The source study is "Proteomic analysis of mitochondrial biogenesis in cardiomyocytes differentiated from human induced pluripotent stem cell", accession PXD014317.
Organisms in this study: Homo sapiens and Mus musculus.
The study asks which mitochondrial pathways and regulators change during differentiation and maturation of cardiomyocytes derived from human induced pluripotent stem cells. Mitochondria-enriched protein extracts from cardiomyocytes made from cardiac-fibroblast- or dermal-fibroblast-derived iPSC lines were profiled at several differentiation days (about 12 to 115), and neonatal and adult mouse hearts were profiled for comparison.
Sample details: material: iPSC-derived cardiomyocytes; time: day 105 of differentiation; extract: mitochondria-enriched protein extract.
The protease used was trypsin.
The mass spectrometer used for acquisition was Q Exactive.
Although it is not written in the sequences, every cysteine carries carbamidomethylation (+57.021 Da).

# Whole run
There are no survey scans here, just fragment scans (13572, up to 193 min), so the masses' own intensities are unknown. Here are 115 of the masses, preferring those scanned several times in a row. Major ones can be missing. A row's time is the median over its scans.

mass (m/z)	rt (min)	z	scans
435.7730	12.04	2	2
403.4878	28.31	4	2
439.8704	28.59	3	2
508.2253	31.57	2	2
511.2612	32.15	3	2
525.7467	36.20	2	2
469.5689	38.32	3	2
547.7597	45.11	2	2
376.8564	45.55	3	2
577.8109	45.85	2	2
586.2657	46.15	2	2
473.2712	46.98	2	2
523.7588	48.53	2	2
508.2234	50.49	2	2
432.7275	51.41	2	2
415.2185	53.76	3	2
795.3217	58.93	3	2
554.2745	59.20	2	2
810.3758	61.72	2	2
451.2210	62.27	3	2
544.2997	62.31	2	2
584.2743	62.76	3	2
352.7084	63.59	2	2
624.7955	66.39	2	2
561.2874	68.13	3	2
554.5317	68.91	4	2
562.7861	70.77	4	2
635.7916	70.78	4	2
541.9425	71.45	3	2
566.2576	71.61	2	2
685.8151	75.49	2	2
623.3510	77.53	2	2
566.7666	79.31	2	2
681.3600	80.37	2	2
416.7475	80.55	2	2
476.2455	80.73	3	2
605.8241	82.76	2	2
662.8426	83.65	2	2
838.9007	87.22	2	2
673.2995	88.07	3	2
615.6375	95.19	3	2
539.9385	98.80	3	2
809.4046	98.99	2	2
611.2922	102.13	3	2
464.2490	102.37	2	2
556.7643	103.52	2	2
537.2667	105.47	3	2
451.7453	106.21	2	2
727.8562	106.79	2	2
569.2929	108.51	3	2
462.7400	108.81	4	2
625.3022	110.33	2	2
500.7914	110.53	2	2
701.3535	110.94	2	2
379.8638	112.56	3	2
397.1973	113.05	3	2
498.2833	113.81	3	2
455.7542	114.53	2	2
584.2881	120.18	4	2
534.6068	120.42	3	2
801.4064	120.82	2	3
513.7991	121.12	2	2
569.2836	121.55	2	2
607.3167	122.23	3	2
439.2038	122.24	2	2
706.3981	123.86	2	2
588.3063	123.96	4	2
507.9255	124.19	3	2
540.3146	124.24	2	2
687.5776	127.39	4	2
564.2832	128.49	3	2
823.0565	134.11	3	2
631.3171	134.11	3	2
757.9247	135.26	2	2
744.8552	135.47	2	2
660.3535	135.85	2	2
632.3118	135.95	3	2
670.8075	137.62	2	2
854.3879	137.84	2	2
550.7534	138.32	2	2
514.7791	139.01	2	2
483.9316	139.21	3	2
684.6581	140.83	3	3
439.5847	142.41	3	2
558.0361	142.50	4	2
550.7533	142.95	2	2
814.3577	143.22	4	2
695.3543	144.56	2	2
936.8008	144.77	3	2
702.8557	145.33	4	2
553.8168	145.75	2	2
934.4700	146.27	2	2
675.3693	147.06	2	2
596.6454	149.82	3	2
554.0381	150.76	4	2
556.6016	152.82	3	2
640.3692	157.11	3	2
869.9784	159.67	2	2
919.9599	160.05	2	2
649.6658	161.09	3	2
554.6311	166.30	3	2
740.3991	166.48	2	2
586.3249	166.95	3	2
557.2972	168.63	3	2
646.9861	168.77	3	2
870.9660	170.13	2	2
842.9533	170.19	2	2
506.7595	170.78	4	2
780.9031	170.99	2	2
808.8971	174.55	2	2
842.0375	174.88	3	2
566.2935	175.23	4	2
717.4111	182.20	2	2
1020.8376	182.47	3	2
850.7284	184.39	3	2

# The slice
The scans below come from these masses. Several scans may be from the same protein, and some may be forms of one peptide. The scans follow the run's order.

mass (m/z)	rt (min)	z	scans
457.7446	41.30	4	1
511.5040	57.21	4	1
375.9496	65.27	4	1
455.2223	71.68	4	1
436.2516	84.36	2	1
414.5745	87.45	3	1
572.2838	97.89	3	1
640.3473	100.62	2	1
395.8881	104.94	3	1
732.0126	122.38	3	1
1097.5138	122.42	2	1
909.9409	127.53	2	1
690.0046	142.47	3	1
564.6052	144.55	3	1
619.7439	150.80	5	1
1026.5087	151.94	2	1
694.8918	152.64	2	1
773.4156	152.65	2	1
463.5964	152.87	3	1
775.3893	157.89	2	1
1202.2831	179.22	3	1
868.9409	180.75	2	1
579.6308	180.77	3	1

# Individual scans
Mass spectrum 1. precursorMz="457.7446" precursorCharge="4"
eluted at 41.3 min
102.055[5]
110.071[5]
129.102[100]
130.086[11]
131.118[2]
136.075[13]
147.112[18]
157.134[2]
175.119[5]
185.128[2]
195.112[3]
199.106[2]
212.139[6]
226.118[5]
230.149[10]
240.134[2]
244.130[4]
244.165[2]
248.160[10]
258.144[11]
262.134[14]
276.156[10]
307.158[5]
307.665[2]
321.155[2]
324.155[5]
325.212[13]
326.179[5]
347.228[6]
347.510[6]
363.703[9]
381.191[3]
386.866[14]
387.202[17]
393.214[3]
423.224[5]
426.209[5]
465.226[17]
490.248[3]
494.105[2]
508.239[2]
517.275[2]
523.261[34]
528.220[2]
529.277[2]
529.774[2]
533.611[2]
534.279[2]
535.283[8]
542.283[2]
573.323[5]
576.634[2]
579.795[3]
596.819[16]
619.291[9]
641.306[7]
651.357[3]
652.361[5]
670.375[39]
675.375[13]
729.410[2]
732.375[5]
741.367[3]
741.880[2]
Rank 1: TKYDKPGRPDPPEVTK - 0.99
Protein: Titin (TTN, Q8WZ42)
Peak assignments: 129.102 is y1-H2O; 670.375 is y6; 523.261 is int PGRPD; 147.112 is y1; 387.202 is b10+++ isotope; 596.819 is y11++; 386.866 is b10+++; 136.075 is imm Y; 130.086 is y1-NH3; 248.160 is y2; 230.149 is b2; 535.283 is int KYDK; 212.139 is b2-H2O; 347.228 is y3; 426.209 is int GRPD; 573.323 is y5; 423.224 is int PPEV; 652.361 is y6-H2O; 102.055 is imm E; 324.155 is int PPE; 579.795 is b10++; 393.214 is b3; 741.367 is b13++; 508.239 is b4; 533.611 is y14+++

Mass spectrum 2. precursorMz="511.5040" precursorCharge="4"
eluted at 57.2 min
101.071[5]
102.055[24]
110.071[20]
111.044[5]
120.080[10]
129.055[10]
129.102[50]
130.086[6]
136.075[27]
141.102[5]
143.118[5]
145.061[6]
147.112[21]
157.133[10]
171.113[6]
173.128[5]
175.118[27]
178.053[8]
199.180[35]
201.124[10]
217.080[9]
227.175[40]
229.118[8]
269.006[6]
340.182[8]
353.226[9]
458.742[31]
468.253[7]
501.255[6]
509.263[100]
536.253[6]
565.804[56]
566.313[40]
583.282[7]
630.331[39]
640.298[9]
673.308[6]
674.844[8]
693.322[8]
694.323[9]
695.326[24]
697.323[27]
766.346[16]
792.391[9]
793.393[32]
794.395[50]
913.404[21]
Rank 1: RPVDDGGSEITGYHVERR - 0.99
Protein: Titin (TTN, Q8WZ42)
Peak assignments: 509.263 is y8++; 565.804 is y9++; 630.331 is y10++; 458.742 is y7++; 697.323 is b7; 136.075 is imm Y; 175.118 is y1; 102.055 is imm E; 913.404 is b9; 110.071 is imm H; 766.346 is b8-H2O; 201.124 is int VE-CO; 217.080 is int SE; 353.226 is b3; 640.298 is b6; 792.391 is b15++; 229.118 is int VE; 340.182 is y5-NH3++; 583.282 is b5; 468.253 is b4; 145.061 is int GS

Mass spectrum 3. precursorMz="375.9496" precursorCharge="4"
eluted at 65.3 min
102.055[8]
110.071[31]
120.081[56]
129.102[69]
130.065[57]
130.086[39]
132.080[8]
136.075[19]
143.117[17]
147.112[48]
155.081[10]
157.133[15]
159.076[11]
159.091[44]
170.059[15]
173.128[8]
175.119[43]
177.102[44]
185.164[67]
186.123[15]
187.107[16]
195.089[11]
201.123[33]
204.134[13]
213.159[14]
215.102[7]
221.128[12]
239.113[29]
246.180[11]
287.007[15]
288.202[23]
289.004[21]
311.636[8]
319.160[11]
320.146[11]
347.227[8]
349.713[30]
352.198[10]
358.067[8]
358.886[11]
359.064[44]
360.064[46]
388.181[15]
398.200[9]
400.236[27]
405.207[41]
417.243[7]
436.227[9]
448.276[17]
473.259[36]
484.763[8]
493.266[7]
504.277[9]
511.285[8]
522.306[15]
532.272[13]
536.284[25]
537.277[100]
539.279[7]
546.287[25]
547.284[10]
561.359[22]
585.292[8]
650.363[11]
Rank 1: KGSDQWTHITTVK - 0.99
Protein: Titin (TTN, Q8WZ42)
Peak assignments: 129.102 is y1-H2O; 147.112 is y1; 159.091 is imm W; 130.086 is y1-NH3; 110.071 is imm H; 349.713 is y6++; 400.236 is y7++; 561.359 is y5; 448.276 is y4; 388.181 is b4; 186.123 is b2; 246.180 is y2; 352.198 is int THI; 347.227 is y3; 484.763 is y8-NH3++

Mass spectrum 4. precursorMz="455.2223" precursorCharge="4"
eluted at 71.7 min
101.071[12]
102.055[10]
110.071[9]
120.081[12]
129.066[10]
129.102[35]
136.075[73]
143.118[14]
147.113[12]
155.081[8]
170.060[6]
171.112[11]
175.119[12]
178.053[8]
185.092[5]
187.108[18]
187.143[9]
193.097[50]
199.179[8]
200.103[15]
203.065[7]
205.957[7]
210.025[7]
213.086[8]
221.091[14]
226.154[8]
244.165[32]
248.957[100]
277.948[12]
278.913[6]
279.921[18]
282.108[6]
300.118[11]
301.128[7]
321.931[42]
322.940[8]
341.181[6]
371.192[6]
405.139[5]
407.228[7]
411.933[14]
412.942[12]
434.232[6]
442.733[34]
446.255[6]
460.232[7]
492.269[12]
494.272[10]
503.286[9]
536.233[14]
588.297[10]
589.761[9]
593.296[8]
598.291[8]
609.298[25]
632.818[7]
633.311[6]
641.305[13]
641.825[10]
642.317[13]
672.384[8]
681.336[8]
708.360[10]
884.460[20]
Rank 1: IGYSDPSDVPDKHYPK - 0.99
Protein: Titin (TTN, Q8WZ42)
Peak assignments: 136.075 is imm Y; 129.102 is y1-H2O; 442.733 is y7++; 244.165 is y2; 884.460 is y7; 536.233 is b5; 143.118 is a2; 641.305 is int PDKHY; 492.269 is y8++; 147.113 is y1; 300.118 is int SDP; 171.112 is b2; 641.825 is y11++; 110.071 is imm H; 672.384 is y5; 593.296 is y10++; 226.154 is y2-H2O; 632.818 is y11-H2O++; 407.228 is y3; 282.108 is int SDP-H2O; 341.181 is int PDK; 633.311 is y11-NH3++

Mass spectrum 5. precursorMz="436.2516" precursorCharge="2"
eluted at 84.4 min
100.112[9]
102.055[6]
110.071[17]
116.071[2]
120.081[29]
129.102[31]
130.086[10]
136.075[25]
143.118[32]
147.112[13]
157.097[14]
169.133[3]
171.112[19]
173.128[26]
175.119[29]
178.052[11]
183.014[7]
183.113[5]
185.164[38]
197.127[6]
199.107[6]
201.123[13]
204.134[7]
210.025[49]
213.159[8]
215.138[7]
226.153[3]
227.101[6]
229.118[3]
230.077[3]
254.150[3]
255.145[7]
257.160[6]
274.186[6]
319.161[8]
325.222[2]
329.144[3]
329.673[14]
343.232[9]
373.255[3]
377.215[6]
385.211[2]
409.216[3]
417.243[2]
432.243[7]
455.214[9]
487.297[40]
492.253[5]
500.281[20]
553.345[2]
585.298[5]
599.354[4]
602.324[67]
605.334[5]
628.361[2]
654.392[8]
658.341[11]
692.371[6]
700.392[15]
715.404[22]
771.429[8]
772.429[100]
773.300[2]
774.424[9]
Rank 1: VGIDNVVR - 0.99
Protein: Titin (TTN, Q8WZ42)
Peak assignments: 772.429 is y7; 602.324 is y5; 487.297 is y4; 129.102 is a2; 175.119 is y1; 715.404 is y6; 157.097 is b2; 274.186 is y2; 257.160 is y2-NH3; 585.298 is y5-NH3; 373.255 is y3; 329.144 is int DNV; 385.211 is b4

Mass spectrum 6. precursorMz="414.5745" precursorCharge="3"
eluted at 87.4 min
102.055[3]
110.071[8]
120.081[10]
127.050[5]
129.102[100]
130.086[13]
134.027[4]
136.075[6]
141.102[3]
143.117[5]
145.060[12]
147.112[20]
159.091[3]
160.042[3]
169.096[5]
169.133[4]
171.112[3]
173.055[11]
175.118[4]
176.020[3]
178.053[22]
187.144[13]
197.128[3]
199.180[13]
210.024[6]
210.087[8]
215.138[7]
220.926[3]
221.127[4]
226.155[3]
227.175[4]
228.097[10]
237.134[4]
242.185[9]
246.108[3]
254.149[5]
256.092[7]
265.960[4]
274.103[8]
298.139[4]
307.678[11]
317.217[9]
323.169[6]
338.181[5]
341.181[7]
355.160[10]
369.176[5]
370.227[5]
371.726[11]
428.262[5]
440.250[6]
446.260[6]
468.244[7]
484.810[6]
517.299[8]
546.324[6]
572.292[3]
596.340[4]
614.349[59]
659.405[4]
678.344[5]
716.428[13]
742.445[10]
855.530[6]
Rank 1: DGTLLKPAEGIK - 0.99
Protein: Titin (TTN, Q8WZ42)
Peak assignments: 129.102 is y1-H2O; 614.349 is y6; 147.112 is y1; 130.086 is y1-NH3; 145.060 is a2; 307.678 is y6++; 173.055 is b2; 371.726 is y7++; 742.445 is y7; 355.160 is int PAEG; 317.217 is y3; 242.185 is y2-H2O; 517.299 is y5; 274.103 is b3; 256.092 is b3-H2O; 468.244 is int PAEGI; 446.260 is y4; 484.810 is y9++; 855.530 is y8; 369.176 is b4-H2O; 596.340 is y6-H2O; 298.139 is int PAE; 102.055 is imm E; 246.108 is a3

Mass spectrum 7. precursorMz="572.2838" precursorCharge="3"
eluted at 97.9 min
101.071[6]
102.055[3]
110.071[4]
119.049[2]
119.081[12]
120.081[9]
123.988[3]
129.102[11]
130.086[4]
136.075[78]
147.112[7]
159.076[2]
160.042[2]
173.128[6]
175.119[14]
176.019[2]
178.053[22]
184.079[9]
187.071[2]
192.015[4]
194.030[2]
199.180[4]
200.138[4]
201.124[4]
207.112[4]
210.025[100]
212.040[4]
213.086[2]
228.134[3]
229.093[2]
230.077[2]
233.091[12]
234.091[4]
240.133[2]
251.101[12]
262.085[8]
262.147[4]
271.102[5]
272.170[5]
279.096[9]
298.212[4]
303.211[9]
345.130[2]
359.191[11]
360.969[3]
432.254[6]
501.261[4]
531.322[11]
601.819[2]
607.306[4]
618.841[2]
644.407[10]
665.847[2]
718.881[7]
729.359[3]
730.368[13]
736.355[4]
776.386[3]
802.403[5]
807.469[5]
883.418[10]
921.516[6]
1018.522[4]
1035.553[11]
Rank 1: YDGGSSINNYIVEKR - 0.99
Protein: Titin (TTN, Q8WZ42)
Peak assignments: 136.075 is imm Y; 175.119 is y1; 251.101 is a2; 531.322 is y4; 1035.553 is y8; 644.407 is y5; 303.211 is y2; 279.096 is b2; 718.881 is y13++; 921.516 is y7; 432.254 is y3; 807.469 is y6; 1018.522 is y8-NH3; 776.386 is y14++; 102.055 is imm E; 230.077 is int DGG

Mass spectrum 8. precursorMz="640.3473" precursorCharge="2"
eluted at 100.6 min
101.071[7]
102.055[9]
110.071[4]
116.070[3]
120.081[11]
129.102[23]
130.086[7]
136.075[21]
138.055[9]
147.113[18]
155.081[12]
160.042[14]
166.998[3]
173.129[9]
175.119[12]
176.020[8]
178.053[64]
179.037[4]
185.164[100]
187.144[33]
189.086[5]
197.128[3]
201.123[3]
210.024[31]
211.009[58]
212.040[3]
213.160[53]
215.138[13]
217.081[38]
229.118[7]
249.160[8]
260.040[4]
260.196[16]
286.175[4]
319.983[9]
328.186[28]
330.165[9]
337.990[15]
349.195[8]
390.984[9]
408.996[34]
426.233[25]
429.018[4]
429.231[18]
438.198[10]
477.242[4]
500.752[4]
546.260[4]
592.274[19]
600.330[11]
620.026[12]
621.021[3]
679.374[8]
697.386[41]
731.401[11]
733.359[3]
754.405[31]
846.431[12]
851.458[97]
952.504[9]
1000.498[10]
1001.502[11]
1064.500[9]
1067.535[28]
Rank 1: VLDTPGPPQDLK - 0.99
Protein: Titin (TTN, Q8WZ42)
Peak assignments: 185.164 is a2; 851.458 is y8; 213.160 is b2; 697.386 is y6; 217.081 is int DT; 754.405 is y7; 328.186 is b3; 1067.535 is y10; 426.233 is y8++; 129.102 is y1-H2O; 592.274 is int PGPPQD; 147.113 is y1; 429.231 is b4; 260.196 is y2; 155.081 is int PG; 600.330 is y5; 438.198 is int PPQD; 330.165 is int LDT; 952.504 is y9; 679.374 is y6-H2O; 349.195 is y6++; 130.086 is y1-NH3; 101.071 is imm Q; 229.118 is int LD; 189.086 is int DT-CO; 477.242 is int PGPPQ; 201.123 is int LD-CO

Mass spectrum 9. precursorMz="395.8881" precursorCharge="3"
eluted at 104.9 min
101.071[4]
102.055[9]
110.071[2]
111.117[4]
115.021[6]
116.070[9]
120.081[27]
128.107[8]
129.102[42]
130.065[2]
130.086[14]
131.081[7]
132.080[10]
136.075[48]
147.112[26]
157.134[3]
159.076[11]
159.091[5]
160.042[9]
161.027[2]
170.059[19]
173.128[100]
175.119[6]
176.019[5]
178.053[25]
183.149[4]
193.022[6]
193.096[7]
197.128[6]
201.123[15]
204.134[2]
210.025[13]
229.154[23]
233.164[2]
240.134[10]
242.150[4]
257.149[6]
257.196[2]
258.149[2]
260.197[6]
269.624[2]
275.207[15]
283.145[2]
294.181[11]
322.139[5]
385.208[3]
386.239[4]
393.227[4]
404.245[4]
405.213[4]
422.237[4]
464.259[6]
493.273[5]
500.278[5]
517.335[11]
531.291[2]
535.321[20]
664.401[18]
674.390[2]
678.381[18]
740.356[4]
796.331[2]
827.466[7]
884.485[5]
Rank 1: SITGYFLEKK - 0.99
Protein: Titin (TTN, Q8WZ42)
Peak assignments: 173.128 is a2; 136.075 is imm Y; 129.102 is y1-H2O; 120.081 is imm F; 147.112 is y1; 664.401 is y5; 275.207 is y2; 201.123 is b2; 130.086 is y1-NH3; 159.076 is int TG; 517.335 is y4; 102.055 is imm E; 131.081 is int TG-CO; 827.466 is y6; 493.273 is y8++; 322.139 is int TGY; 884.485 is y7; 404.245 is y3; 386.239 is y3-H2O; 257.196 is y2-H2O

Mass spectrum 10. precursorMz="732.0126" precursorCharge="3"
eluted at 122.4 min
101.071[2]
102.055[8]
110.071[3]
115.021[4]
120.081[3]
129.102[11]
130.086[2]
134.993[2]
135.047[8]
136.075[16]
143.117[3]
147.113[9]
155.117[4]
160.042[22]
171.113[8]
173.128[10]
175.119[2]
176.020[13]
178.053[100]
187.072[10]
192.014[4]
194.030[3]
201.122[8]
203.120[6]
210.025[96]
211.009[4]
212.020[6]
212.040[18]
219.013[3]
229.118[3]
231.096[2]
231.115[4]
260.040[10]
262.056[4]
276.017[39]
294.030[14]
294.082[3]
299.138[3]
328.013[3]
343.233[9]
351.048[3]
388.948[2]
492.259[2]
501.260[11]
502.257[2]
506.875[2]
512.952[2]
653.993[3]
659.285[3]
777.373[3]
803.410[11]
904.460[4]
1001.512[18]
Rank 1: VMAENEYGIGEPTETTEPVK - 0.90
Protein: Titin (TTN, Q8WZ42)
Peak assignments: 1001.512 is y9; 136.075 is imm Y; 803.410 is y7; 501.260 is y9++; 129.102 is y1-H2O; 147.113 is y1; 343.233 is y3; 102.055 is imm E; 203.120 is a2; 904.460 is y8; 231.115 is b2; 492.259 is y9-H2O++; 130.086 is y1-NH3

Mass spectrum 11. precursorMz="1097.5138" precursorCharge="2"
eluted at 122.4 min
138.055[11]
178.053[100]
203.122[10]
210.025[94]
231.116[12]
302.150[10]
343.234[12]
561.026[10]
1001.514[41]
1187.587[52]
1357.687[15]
Same neutral mass as scan 10, at another charge and at about the same time. The peaks in common include that scan's b2, y3 and y9.
Rank 1: VMAENEYGIGEPTETTEPVK - 0.90
Protein: Titin (TTN, Q8WZ42)
Peak assignments: 1187.587 is y11; 1001.514 is y9; 1357.687 is y13; 343.234 is y3; 231.116 is b2; 203.122 is a2; 302.150 is b3

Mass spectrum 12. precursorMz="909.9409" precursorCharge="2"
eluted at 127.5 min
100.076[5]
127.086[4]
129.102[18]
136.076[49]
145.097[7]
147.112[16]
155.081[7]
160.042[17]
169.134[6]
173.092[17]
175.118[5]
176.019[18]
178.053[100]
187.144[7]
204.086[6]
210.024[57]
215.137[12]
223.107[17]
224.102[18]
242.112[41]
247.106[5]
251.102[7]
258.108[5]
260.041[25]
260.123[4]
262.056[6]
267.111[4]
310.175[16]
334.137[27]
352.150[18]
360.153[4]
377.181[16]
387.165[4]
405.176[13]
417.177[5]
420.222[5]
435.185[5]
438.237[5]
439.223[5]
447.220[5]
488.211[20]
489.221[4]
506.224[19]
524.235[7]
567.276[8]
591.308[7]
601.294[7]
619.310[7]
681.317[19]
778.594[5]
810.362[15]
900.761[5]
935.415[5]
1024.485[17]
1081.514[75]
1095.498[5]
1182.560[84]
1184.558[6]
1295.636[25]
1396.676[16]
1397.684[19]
Rank 1: ATSYTITGLTENQEYK - 0.99
Protein: Titin (TTN, Q8WZ42)
Peak assignments: 1182.560 is y10; 1081.514 is y9; 136.076 is imm Y; 242.112 is b3-H2O; 334.137 is int TSY-H2O; 1295.636 is y11; 1397.684 is y12 isotope; 681.317 is y5; 506.224 is b5-H2O; 352.150 is int TSY; 129.102 is y1-H2O; 173.092 is b2; 223.107 is int SY-CO; 1024.485 is y8; 1396.676 is y12; 147.112 is y1; 310.175 is y2; 810.362 is y6; 405.176 is b4-H2O; 215.137 is int TI; 567.276 is y4; 187.144 is int TI-CO; 155.081 is b2-H2O; 619.310 is b6-H2O; 251.102 is int SY; 145.097 is a2; 524.235 is b5; 258.108 is int QE; 260.123 is b3

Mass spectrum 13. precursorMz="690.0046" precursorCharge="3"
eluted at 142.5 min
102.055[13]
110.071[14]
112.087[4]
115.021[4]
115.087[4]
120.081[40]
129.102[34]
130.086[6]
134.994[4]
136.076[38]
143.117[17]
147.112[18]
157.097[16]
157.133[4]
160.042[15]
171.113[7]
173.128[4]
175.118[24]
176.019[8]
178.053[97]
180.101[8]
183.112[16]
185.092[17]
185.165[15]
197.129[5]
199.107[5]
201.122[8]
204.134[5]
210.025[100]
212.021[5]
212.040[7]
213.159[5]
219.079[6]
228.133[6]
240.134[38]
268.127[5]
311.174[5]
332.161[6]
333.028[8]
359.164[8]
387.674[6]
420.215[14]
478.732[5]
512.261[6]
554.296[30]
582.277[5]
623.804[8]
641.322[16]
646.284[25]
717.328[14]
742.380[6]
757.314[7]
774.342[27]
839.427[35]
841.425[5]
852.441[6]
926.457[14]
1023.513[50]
Rank 1: IM[Oxidation]AENAAGISAPSPTSPFYK - 0.99
Protein: Titin (TTN, Q8WZ42)
Peak assignments: 1023.513 is y9; 120.081 is imm F; 136.076 is imm Y; 839.427 is y7; 129.102 is y1-H2O; 554.296 is y4; 774.342 is b8; 646.284 is b6; 147.112 is y1; 641.322 is y5; 926.457 is y8; 420.215 is y7++; 717.328 is b7; 102.055 is imm E; 757.314 is b8-NH3; 332.161 is b3; 130.086 is y1-NH3; 512.261 is y9++; 742.380 is y6; 197.129 is b2-CH4SO

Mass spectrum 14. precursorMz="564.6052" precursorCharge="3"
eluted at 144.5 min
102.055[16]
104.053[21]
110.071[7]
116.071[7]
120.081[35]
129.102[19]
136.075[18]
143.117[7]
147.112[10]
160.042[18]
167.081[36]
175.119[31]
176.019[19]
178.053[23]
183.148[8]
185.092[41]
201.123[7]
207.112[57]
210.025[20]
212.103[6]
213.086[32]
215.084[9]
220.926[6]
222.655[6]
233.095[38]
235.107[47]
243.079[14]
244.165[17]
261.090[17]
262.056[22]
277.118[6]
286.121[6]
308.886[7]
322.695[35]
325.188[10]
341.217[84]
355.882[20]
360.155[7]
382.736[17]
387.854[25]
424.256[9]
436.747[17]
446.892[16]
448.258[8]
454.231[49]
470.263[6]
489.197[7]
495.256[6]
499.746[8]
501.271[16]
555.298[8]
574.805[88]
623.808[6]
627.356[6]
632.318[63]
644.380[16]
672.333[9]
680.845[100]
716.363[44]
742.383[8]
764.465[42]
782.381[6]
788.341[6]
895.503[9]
Rank 1: EMAPDFELDAELRR - 0.99
Protein: Titin (TTN, Q8WZ42)
Peak assignments: 680.845 is y11++; 574.805 is y9++; 632.318 is y10++; 454.231 is y11+++; 716.363 is y12++; 185.092 is int PD-CO; 233.095 is a2; 322.695 is y5++; 120.081 is imm F; 213.086 is int PD; 175.119 is y1; 104.053 is imm M; 261.090 is b2; 436.747 is y7++; 501.271 is y8++; 102.055 is a1; 644.380 is y5; 243.079 is b2-H2O; 672.333 is y11-NH3++; 742.383 is y6-NH3; 489.197 is int PDFE; 360.155 is int PDF; 627.356 is y5-NH3; 277.118 is int FE; 623.808 is y10-NH3++; 222.655 is y3++

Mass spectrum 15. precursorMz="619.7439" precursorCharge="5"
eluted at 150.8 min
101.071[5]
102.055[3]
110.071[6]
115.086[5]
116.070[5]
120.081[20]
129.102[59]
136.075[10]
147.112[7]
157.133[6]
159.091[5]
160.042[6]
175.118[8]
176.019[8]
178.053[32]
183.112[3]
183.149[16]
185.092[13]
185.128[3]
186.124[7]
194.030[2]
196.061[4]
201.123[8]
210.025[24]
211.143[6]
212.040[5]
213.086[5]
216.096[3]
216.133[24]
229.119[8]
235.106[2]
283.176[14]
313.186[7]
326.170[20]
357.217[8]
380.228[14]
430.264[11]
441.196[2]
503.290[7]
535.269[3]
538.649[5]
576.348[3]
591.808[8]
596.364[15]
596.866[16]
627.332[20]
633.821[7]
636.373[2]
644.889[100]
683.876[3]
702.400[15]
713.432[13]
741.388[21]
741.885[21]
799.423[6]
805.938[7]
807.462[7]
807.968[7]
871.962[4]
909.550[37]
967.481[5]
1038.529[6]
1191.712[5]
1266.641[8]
Rank 1: SKPSKPSEPMLALDPIDPPGKPVPLNITR - 0.99
Protein: Titin (TTN, Q8WZ42)
Peak assignments: 644.889 is y12++; 909.550 is y8; 216.133 is b2; 741.885 is b14++ isotope; 741.388 is b14++; 627.332 is b12++; 326.170 is int LDP; 596.866 is y11++ isotope; 183.149 is int PI-CO; 596.364 is y11++; 702.400 is y13++; 283.176 is int PGK; 380.228 is int PPGK; 185.092 is int PS; 713.432 is y6; 430.264 is y12+++; 175.118 is y1; 357.217 is y6++; 591.808 is b11++; 229.119 is int LD; 201.123 is int LD-CO; 313.186 is b3; 807.968 is y15++ isotope; 186.124 is y3-H2O++; 503.290 is y4; 807.462 is y15++; 211.143 is int PI; 157.133 is int LA-CO; 538.649 is y15+++; 213.086 is int DP; 1191.712 is y11; 535.269 is b10++; 185.128 is int LA; 576.348 is int PPGKPV; 683.876 is b13++; 102.055 is imm E; 636.373 is y12-NH3++; 441.196 is int DPID

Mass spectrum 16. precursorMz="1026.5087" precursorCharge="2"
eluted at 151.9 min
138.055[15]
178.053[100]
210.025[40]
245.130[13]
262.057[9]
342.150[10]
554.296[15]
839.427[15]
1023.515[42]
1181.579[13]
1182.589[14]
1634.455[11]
Compared with scan 13, this peptide measures about 15.99 Da lighter. The peaks in common include that scan's y4, y7 and y9.
Rank 1: IMAENAAGISAPSPTSPFYK - 0.90
Protein: Titin (TTN, Q8WZ42)
Peak assignments: 1023.515 is y9; 839.427 is y7; 554.296 is y4; 1182.589 is y11 isotope; 1181.579 is y11; 245.130 is b2

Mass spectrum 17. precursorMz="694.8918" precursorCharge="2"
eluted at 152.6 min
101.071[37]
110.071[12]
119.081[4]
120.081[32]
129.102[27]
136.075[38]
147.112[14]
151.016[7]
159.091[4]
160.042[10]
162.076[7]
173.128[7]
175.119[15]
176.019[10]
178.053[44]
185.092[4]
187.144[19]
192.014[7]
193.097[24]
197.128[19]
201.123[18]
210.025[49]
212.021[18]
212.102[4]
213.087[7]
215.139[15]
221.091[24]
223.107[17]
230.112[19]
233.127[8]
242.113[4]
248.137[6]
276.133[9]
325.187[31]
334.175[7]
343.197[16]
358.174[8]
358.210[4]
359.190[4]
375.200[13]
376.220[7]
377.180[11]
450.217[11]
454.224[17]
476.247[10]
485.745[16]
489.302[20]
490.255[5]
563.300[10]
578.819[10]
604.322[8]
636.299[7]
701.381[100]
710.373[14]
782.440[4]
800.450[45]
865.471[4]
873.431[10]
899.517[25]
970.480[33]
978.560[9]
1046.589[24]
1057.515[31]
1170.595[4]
Rank 1: ITQFVVPDLQTK - 0.99
Protein: Titin (TTN, Q8WZ42)
Peak assignments: 701.381 is y6; 800.450 is y7; 101.071 is imm Q; 120.081 is imm F; 325.187 is b3-H2O; 129.102 is y1-H2O; 899.517 is y8; 1046.589 is y9; 489.302 is y4; 187.144 is a2; 197.128 is b2-H2O; 343.197 is b3; 215.139 is b2; 147.112 is y1; 375.200 is int QFV; 377.180 is int TQF; 476.247 is int TQFV; 578.819 is y10-H2O++; 376.220 is y3; 358.210 is y3-H2O; 782.440 is y7-H2O; 359.190 is y3-NH3

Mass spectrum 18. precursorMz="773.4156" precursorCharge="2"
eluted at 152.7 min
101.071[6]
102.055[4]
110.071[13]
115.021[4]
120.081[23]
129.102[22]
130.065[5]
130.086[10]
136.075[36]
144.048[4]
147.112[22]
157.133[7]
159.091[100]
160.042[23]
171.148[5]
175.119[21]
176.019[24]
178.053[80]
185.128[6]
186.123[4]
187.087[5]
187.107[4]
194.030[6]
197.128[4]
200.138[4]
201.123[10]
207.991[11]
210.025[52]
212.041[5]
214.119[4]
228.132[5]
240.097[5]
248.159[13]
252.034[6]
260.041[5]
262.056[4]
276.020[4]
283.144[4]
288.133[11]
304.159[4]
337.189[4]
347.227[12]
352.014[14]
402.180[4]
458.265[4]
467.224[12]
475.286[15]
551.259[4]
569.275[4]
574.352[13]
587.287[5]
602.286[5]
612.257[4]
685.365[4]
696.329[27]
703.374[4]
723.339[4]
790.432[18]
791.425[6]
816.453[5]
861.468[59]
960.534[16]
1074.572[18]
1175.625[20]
Rank 1: LAWTNVASEVQVTK - 0.99
Protein: Titin (TTN, Q8WZ42)
Peak assignments: 159.091 is imm W; 861.468 is y8; 129.102 is y1-H2O; 147.112 is y1; 1175.625 is y11; 790.432 is y7; 1074.572 is y10; 960.534 is y9; 475.286 is y4; 248.159 is y2; 574.352 is y5; 347.227 is y3; 130.086 is y1-NH3; 157.133 is a2; 101.071 is imm Q; 185.128 is b2; 569.275 is b5-NH3; 685.365 is b6; 458.265 is y4-NH3; 102.055 is imm E; 402.180 is int WTN

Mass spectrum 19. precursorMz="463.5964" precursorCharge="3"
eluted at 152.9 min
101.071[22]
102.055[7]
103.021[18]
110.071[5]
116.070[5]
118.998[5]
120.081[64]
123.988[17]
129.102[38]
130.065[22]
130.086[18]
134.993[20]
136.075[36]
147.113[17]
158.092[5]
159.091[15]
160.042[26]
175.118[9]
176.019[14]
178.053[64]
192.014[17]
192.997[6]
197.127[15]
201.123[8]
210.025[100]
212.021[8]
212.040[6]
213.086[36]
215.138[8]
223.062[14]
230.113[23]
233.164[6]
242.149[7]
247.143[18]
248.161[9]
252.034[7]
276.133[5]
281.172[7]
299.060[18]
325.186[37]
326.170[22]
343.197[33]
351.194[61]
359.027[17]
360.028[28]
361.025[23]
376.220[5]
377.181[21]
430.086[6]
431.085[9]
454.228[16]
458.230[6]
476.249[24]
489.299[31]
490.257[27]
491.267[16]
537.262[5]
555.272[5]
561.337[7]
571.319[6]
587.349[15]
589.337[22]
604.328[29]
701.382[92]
The same neutral mass as scan 17, in a different charge state and at about the same time. The peaks in common include scan 17's b2, b3, y1, y3, y4 and y6.
Rank 1: ITQFVVPDLQTK - 0.99
Protein: Titin (TTN, Q8WZ42)
Peak assignments: 701.382 is y6; 120.081 is imm F; 351.194 is y6++; 129.102 is y1-H2O; 325.186 is b3-H2O; 343.197 is b3; 489.299 is y4; 604.328 is y5; 476.249 is int TQFV; 101.071 is imm Q; 326.170 is b3-NH3; 589.337 is b5; 377.181 is int TQF; 130.086 is y1-NH3; 147.113 is y1; 454.228 is int PDLQ; 197.127 is b2-H2O; 248.161 is y2; 215.138 is b2; 561.337 is a5; 571.319 is b5-H2O; 376.220 is y3; 116.070 is y2-NH3++

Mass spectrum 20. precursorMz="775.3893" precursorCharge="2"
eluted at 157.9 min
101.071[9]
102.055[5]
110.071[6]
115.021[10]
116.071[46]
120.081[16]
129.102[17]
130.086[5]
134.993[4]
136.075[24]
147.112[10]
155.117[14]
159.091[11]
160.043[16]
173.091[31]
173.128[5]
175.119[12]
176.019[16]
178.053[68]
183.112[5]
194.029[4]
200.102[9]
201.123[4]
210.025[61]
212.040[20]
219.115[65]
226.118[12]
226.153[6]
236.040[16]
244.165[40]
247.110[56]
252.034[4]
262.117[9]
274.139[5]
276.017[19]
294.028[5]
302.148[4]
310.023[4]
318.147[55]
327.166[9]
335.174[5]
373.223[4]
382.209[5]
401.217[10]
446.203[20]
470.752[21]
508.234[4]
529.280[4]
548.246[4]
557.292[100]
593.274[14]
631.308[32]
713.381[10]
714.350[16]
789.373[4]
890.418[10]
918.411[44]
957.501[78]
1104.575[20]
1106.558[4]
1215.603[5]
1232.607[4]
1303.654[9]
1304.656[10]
Rank 1: M[Oxidation]VAQFPFGVPSEPK - 0.99
Protein: Titin (TTN, Q8WZ42)
Peak assignments: 557.292 is y5; 957.501 is y9; 219.115 is a2; 247.110 is b2; 318.147 is b3; 244.165 is y2; 446.203 is b4; 1104.575 is y10; 129.102 is y1-H2O; 120.081 is imm F; 593.274 is b5; 401.217 is int PFGV; 1304.656 is y12 isotope; 147.112 is y1; 713.381 is y7; 200.102 is int AQ; 1303.654 is y12; 101.071 is imm Q; 226.153 is y2-H2O; 183.112 is b2-CH4SO; 102.055 is imm E; 1215.603 is y11-NH3; 382.209 is b4-CH4SO; 130.086 is y1-NH3; 302.148 is int PFG

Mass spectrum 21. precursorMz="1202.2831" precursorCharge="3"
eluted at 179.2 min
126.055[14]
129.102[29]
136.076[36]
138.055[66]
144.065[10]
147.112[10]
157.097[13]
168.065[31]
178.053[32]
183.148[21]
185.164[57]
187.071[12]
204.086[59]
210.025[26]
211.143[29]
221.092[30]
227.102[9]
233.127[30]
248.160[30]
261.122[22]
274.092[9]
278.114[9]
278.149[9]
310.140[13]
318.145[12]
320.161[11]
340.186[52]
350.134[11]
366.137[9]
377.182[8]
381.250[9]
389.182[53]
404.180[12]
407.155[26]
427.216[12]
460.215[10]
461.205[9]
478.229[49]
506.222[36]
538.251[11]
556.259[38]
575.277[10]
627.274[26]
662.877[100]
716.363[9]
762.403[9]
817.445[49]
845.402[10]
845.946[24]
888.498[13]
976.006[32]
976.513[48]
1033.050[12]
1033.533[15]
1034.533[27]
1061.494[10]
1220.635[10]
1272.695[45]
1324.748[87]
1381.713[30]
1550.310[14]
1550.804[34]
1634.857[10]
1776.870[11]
Rank 1: YGVGEPLESEPVLAVNPYGPPDPPKNPEVTTITK - 0.90
Protein: Titin (TTN, Q8WZ42)
Peak assignments: 662.877 is y12++; 1324.748 is y12; 340.186 is int EPL; 478.229 is a5; 817.445 is y15++; 976.513 is y18++ isotope; 1272.695 is y24++; 556.259 is int PLESE; 136.076 is imm Y; 506.222 is b5; 1550.804 is y29++ isotope; 976.006 is y18++; 221.092 is b2; 248.160 is y2; 129.102 is y1-H2O; 627.274 is int PYGPPD; 845.946 is y16++; 1550.310 is y29++; 310.140 is int PPD; 888.498 is y8; 1033.050 is y19++; 318.145 is int PYG; 427.216 is int PLES; 320.161 is b3; 845.402 is b8; 147.112 is y1; 1634.857 is y31-NH3++; 1061.494 is b10; 716.363 is b7; 381.250 is int PVLA; 377.182 is b4

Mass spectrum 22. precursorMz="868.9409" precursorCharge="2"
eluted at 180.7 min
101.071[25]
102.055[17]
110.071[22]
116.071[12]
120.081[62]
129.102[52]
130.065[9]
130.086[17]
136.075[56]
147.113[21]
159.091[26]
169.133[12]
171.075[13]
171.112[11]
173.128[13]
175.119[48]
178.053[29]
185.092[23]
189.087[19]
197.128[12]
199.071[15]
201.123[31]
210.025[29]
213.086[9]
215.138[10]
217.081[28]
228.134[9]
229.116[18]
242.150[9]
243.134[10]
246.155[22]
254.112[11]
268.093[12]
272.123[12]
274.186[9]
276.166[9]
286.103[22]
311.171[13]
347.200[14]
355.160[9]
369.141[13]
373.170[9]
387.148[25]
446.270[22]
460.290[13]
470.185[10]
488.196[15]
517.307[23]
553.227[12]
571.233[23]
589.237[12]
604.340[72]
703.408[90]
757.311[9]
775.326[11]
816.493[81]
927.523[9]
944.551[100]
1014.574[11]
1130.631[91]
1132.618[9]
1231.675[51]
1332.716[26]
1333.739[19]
Rank 1: DTSTTTWQIVSATVAR - 0.99
Protein: Titin (TTN, Q8WZ42)
Peak assignments: 944.551 is y9; 1130.631 is y10; 703.408 is y7; 816.493 is y8; 604.340 is y6; 1231.675 is y11; 175.119 is y1; 201.123 is int TV; 217.081 is b2; 159.091 is imm W; 1332.716 is y12; 387.148 is b4-H2O; 101.071 is imm Q; 517.307 is y5; 246.155 is y2; 446.270 is y4; 286.103 is b3-H2O; 189.087 is a2; 199.071 is b2-H2O; 488.196 is b5-H2O; 173.128 is int TV-CO; 775.326 is b7-H2O; 171.112 is int VA; 927.523 is y9-NH3; 242.150 is int QI

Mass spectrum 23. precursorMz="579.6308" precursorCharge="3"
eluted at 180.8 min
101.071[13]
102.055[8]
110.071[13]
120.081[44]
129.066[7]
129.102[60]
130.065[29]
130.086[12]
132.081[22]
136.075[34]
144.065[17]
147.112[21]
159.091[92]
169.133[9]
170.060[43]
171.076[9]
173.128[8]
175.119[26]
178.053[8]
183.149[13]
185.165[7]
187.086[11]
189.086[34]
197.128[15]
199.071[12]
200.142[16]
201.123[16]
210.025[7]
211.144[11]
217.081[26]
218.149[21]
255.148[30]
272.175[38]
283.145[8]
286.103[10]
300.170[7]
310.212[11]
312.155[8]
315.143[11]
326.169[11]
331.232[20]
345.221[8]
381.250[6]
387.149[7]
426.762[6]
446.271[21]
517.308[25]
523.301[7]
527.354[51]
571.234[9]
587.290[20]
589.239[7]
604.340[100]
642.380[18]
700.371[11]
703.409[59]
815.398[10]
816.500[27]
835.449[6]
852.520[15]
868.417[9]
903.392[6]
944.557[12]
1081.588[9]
The same neutral mass as scan 22, in a different charge state and at about the same time. The peaks in common include scan 22's b2, y1, y4, y5, y6, y7 and y9.
Rank 1: DTSTTTWQIVSATVAR - 0.99
Protein: Titin (TTN, Q8WZ42)
Peak assignments: 604.340 is y6; 159.091 is imm W; 703.409 is y7; 189.086 is a2; 175.119 is y1; 217.081 is b2; 517.308 is y5; 446.271 is y4; 101.071 is imm Q; 199.071 is b2-H2O; 944.557 is y9; 286.103 is b3-H2O; 345.221 is y3; 387.149 is b4-H2O; 589.239 is b6-H2O
Likely co-fragmented peptide: WLDLKDNPLDPVLAK, 3+, precursor 579.66. Ions: 147.112 is y1; 218.149 is y2; 300.170 is b2; 331.232 is y3; 527.354 is y5; 642.380 is y6; 852.520 is y8; 1081.588 is y10

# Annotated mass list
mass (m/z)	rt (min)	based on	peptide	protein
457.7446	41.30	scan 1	TKYDKPGRPDPPEVTK	TTN
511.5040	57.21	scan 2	RPVDDGGSEITGYHVERR	TTN
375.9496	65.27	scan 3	KGSDQWTHITTVK	TTN
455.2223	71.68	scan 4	IGYSDPSDVPDKHYPK	TTN
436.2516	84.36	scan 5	VGIDNVVR	TTN
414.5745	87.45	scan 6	DGTLLKPAEGIK	TTN
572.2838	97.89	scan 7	YDGGSSINNYIVEKR	TTN
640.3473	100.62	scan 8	VLDTPGPPQDLK	TTN
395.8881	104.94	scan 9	SITGYFLEKK	TTN
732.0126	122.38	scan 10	VMAENEYGIGEPTETTEPVK	TTN
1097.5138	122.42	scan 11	VMAENEYGIGEPTETTEPVK	TTN
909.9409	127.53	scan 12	ATSYTITGLTENQEYK	TTN
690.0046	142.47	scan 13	IM[Oxidation]AENAAGISAPSPTSPFYK	TTN
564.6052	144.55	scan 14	EMAPDFELDAELRR	TTN
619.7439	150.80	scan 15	SKPSKPSEPMLALDPIDPPGKPVPLNITR	TTN
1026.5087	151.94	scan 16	IMAENAAGISAPSPTSPFYK	TTN
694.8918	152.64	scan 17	ITQFVVPDLQTK	TTN
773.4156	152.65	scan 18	LAWTNVASEVQVTK	TTN
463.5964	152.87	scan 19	ITQFVVPDLQTK	TTN
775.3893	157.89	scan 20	M[Oxidation]VAQFPFGVPSEPK	TTN
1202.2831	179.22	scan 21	YGVGEPLESEPVLAVNPYGPPDPPKNPEVTTITK	TTN
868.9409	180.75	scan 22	DTSTTTWQIVSATVAR	TTN
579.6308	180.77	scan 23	DTSTTTWQIVSATVAR	TTN

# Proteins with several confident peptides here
- Scans 1, 2, 3, 4, 5, 6, 7, 8, 9, 10, 11, 12, 13, 14, 15, 16, 17, 18, 19, 20, 21, 22 and 23: 19 peptides of Titin (TTN, Q8WZ42). These scans cover residues 19318-19333, 19353-19362, 19570-19577, 20010-20023, 20259-20270, 20597-20612, 21521-21538, 21657-21668, 21698-21711, 21868-21887, 21933-21945, 22269-22297, 22527-22540, 22562-22595, 22656-22675, 22740-22755, 22875-22886 and 23194-23224 of its 34350 residues.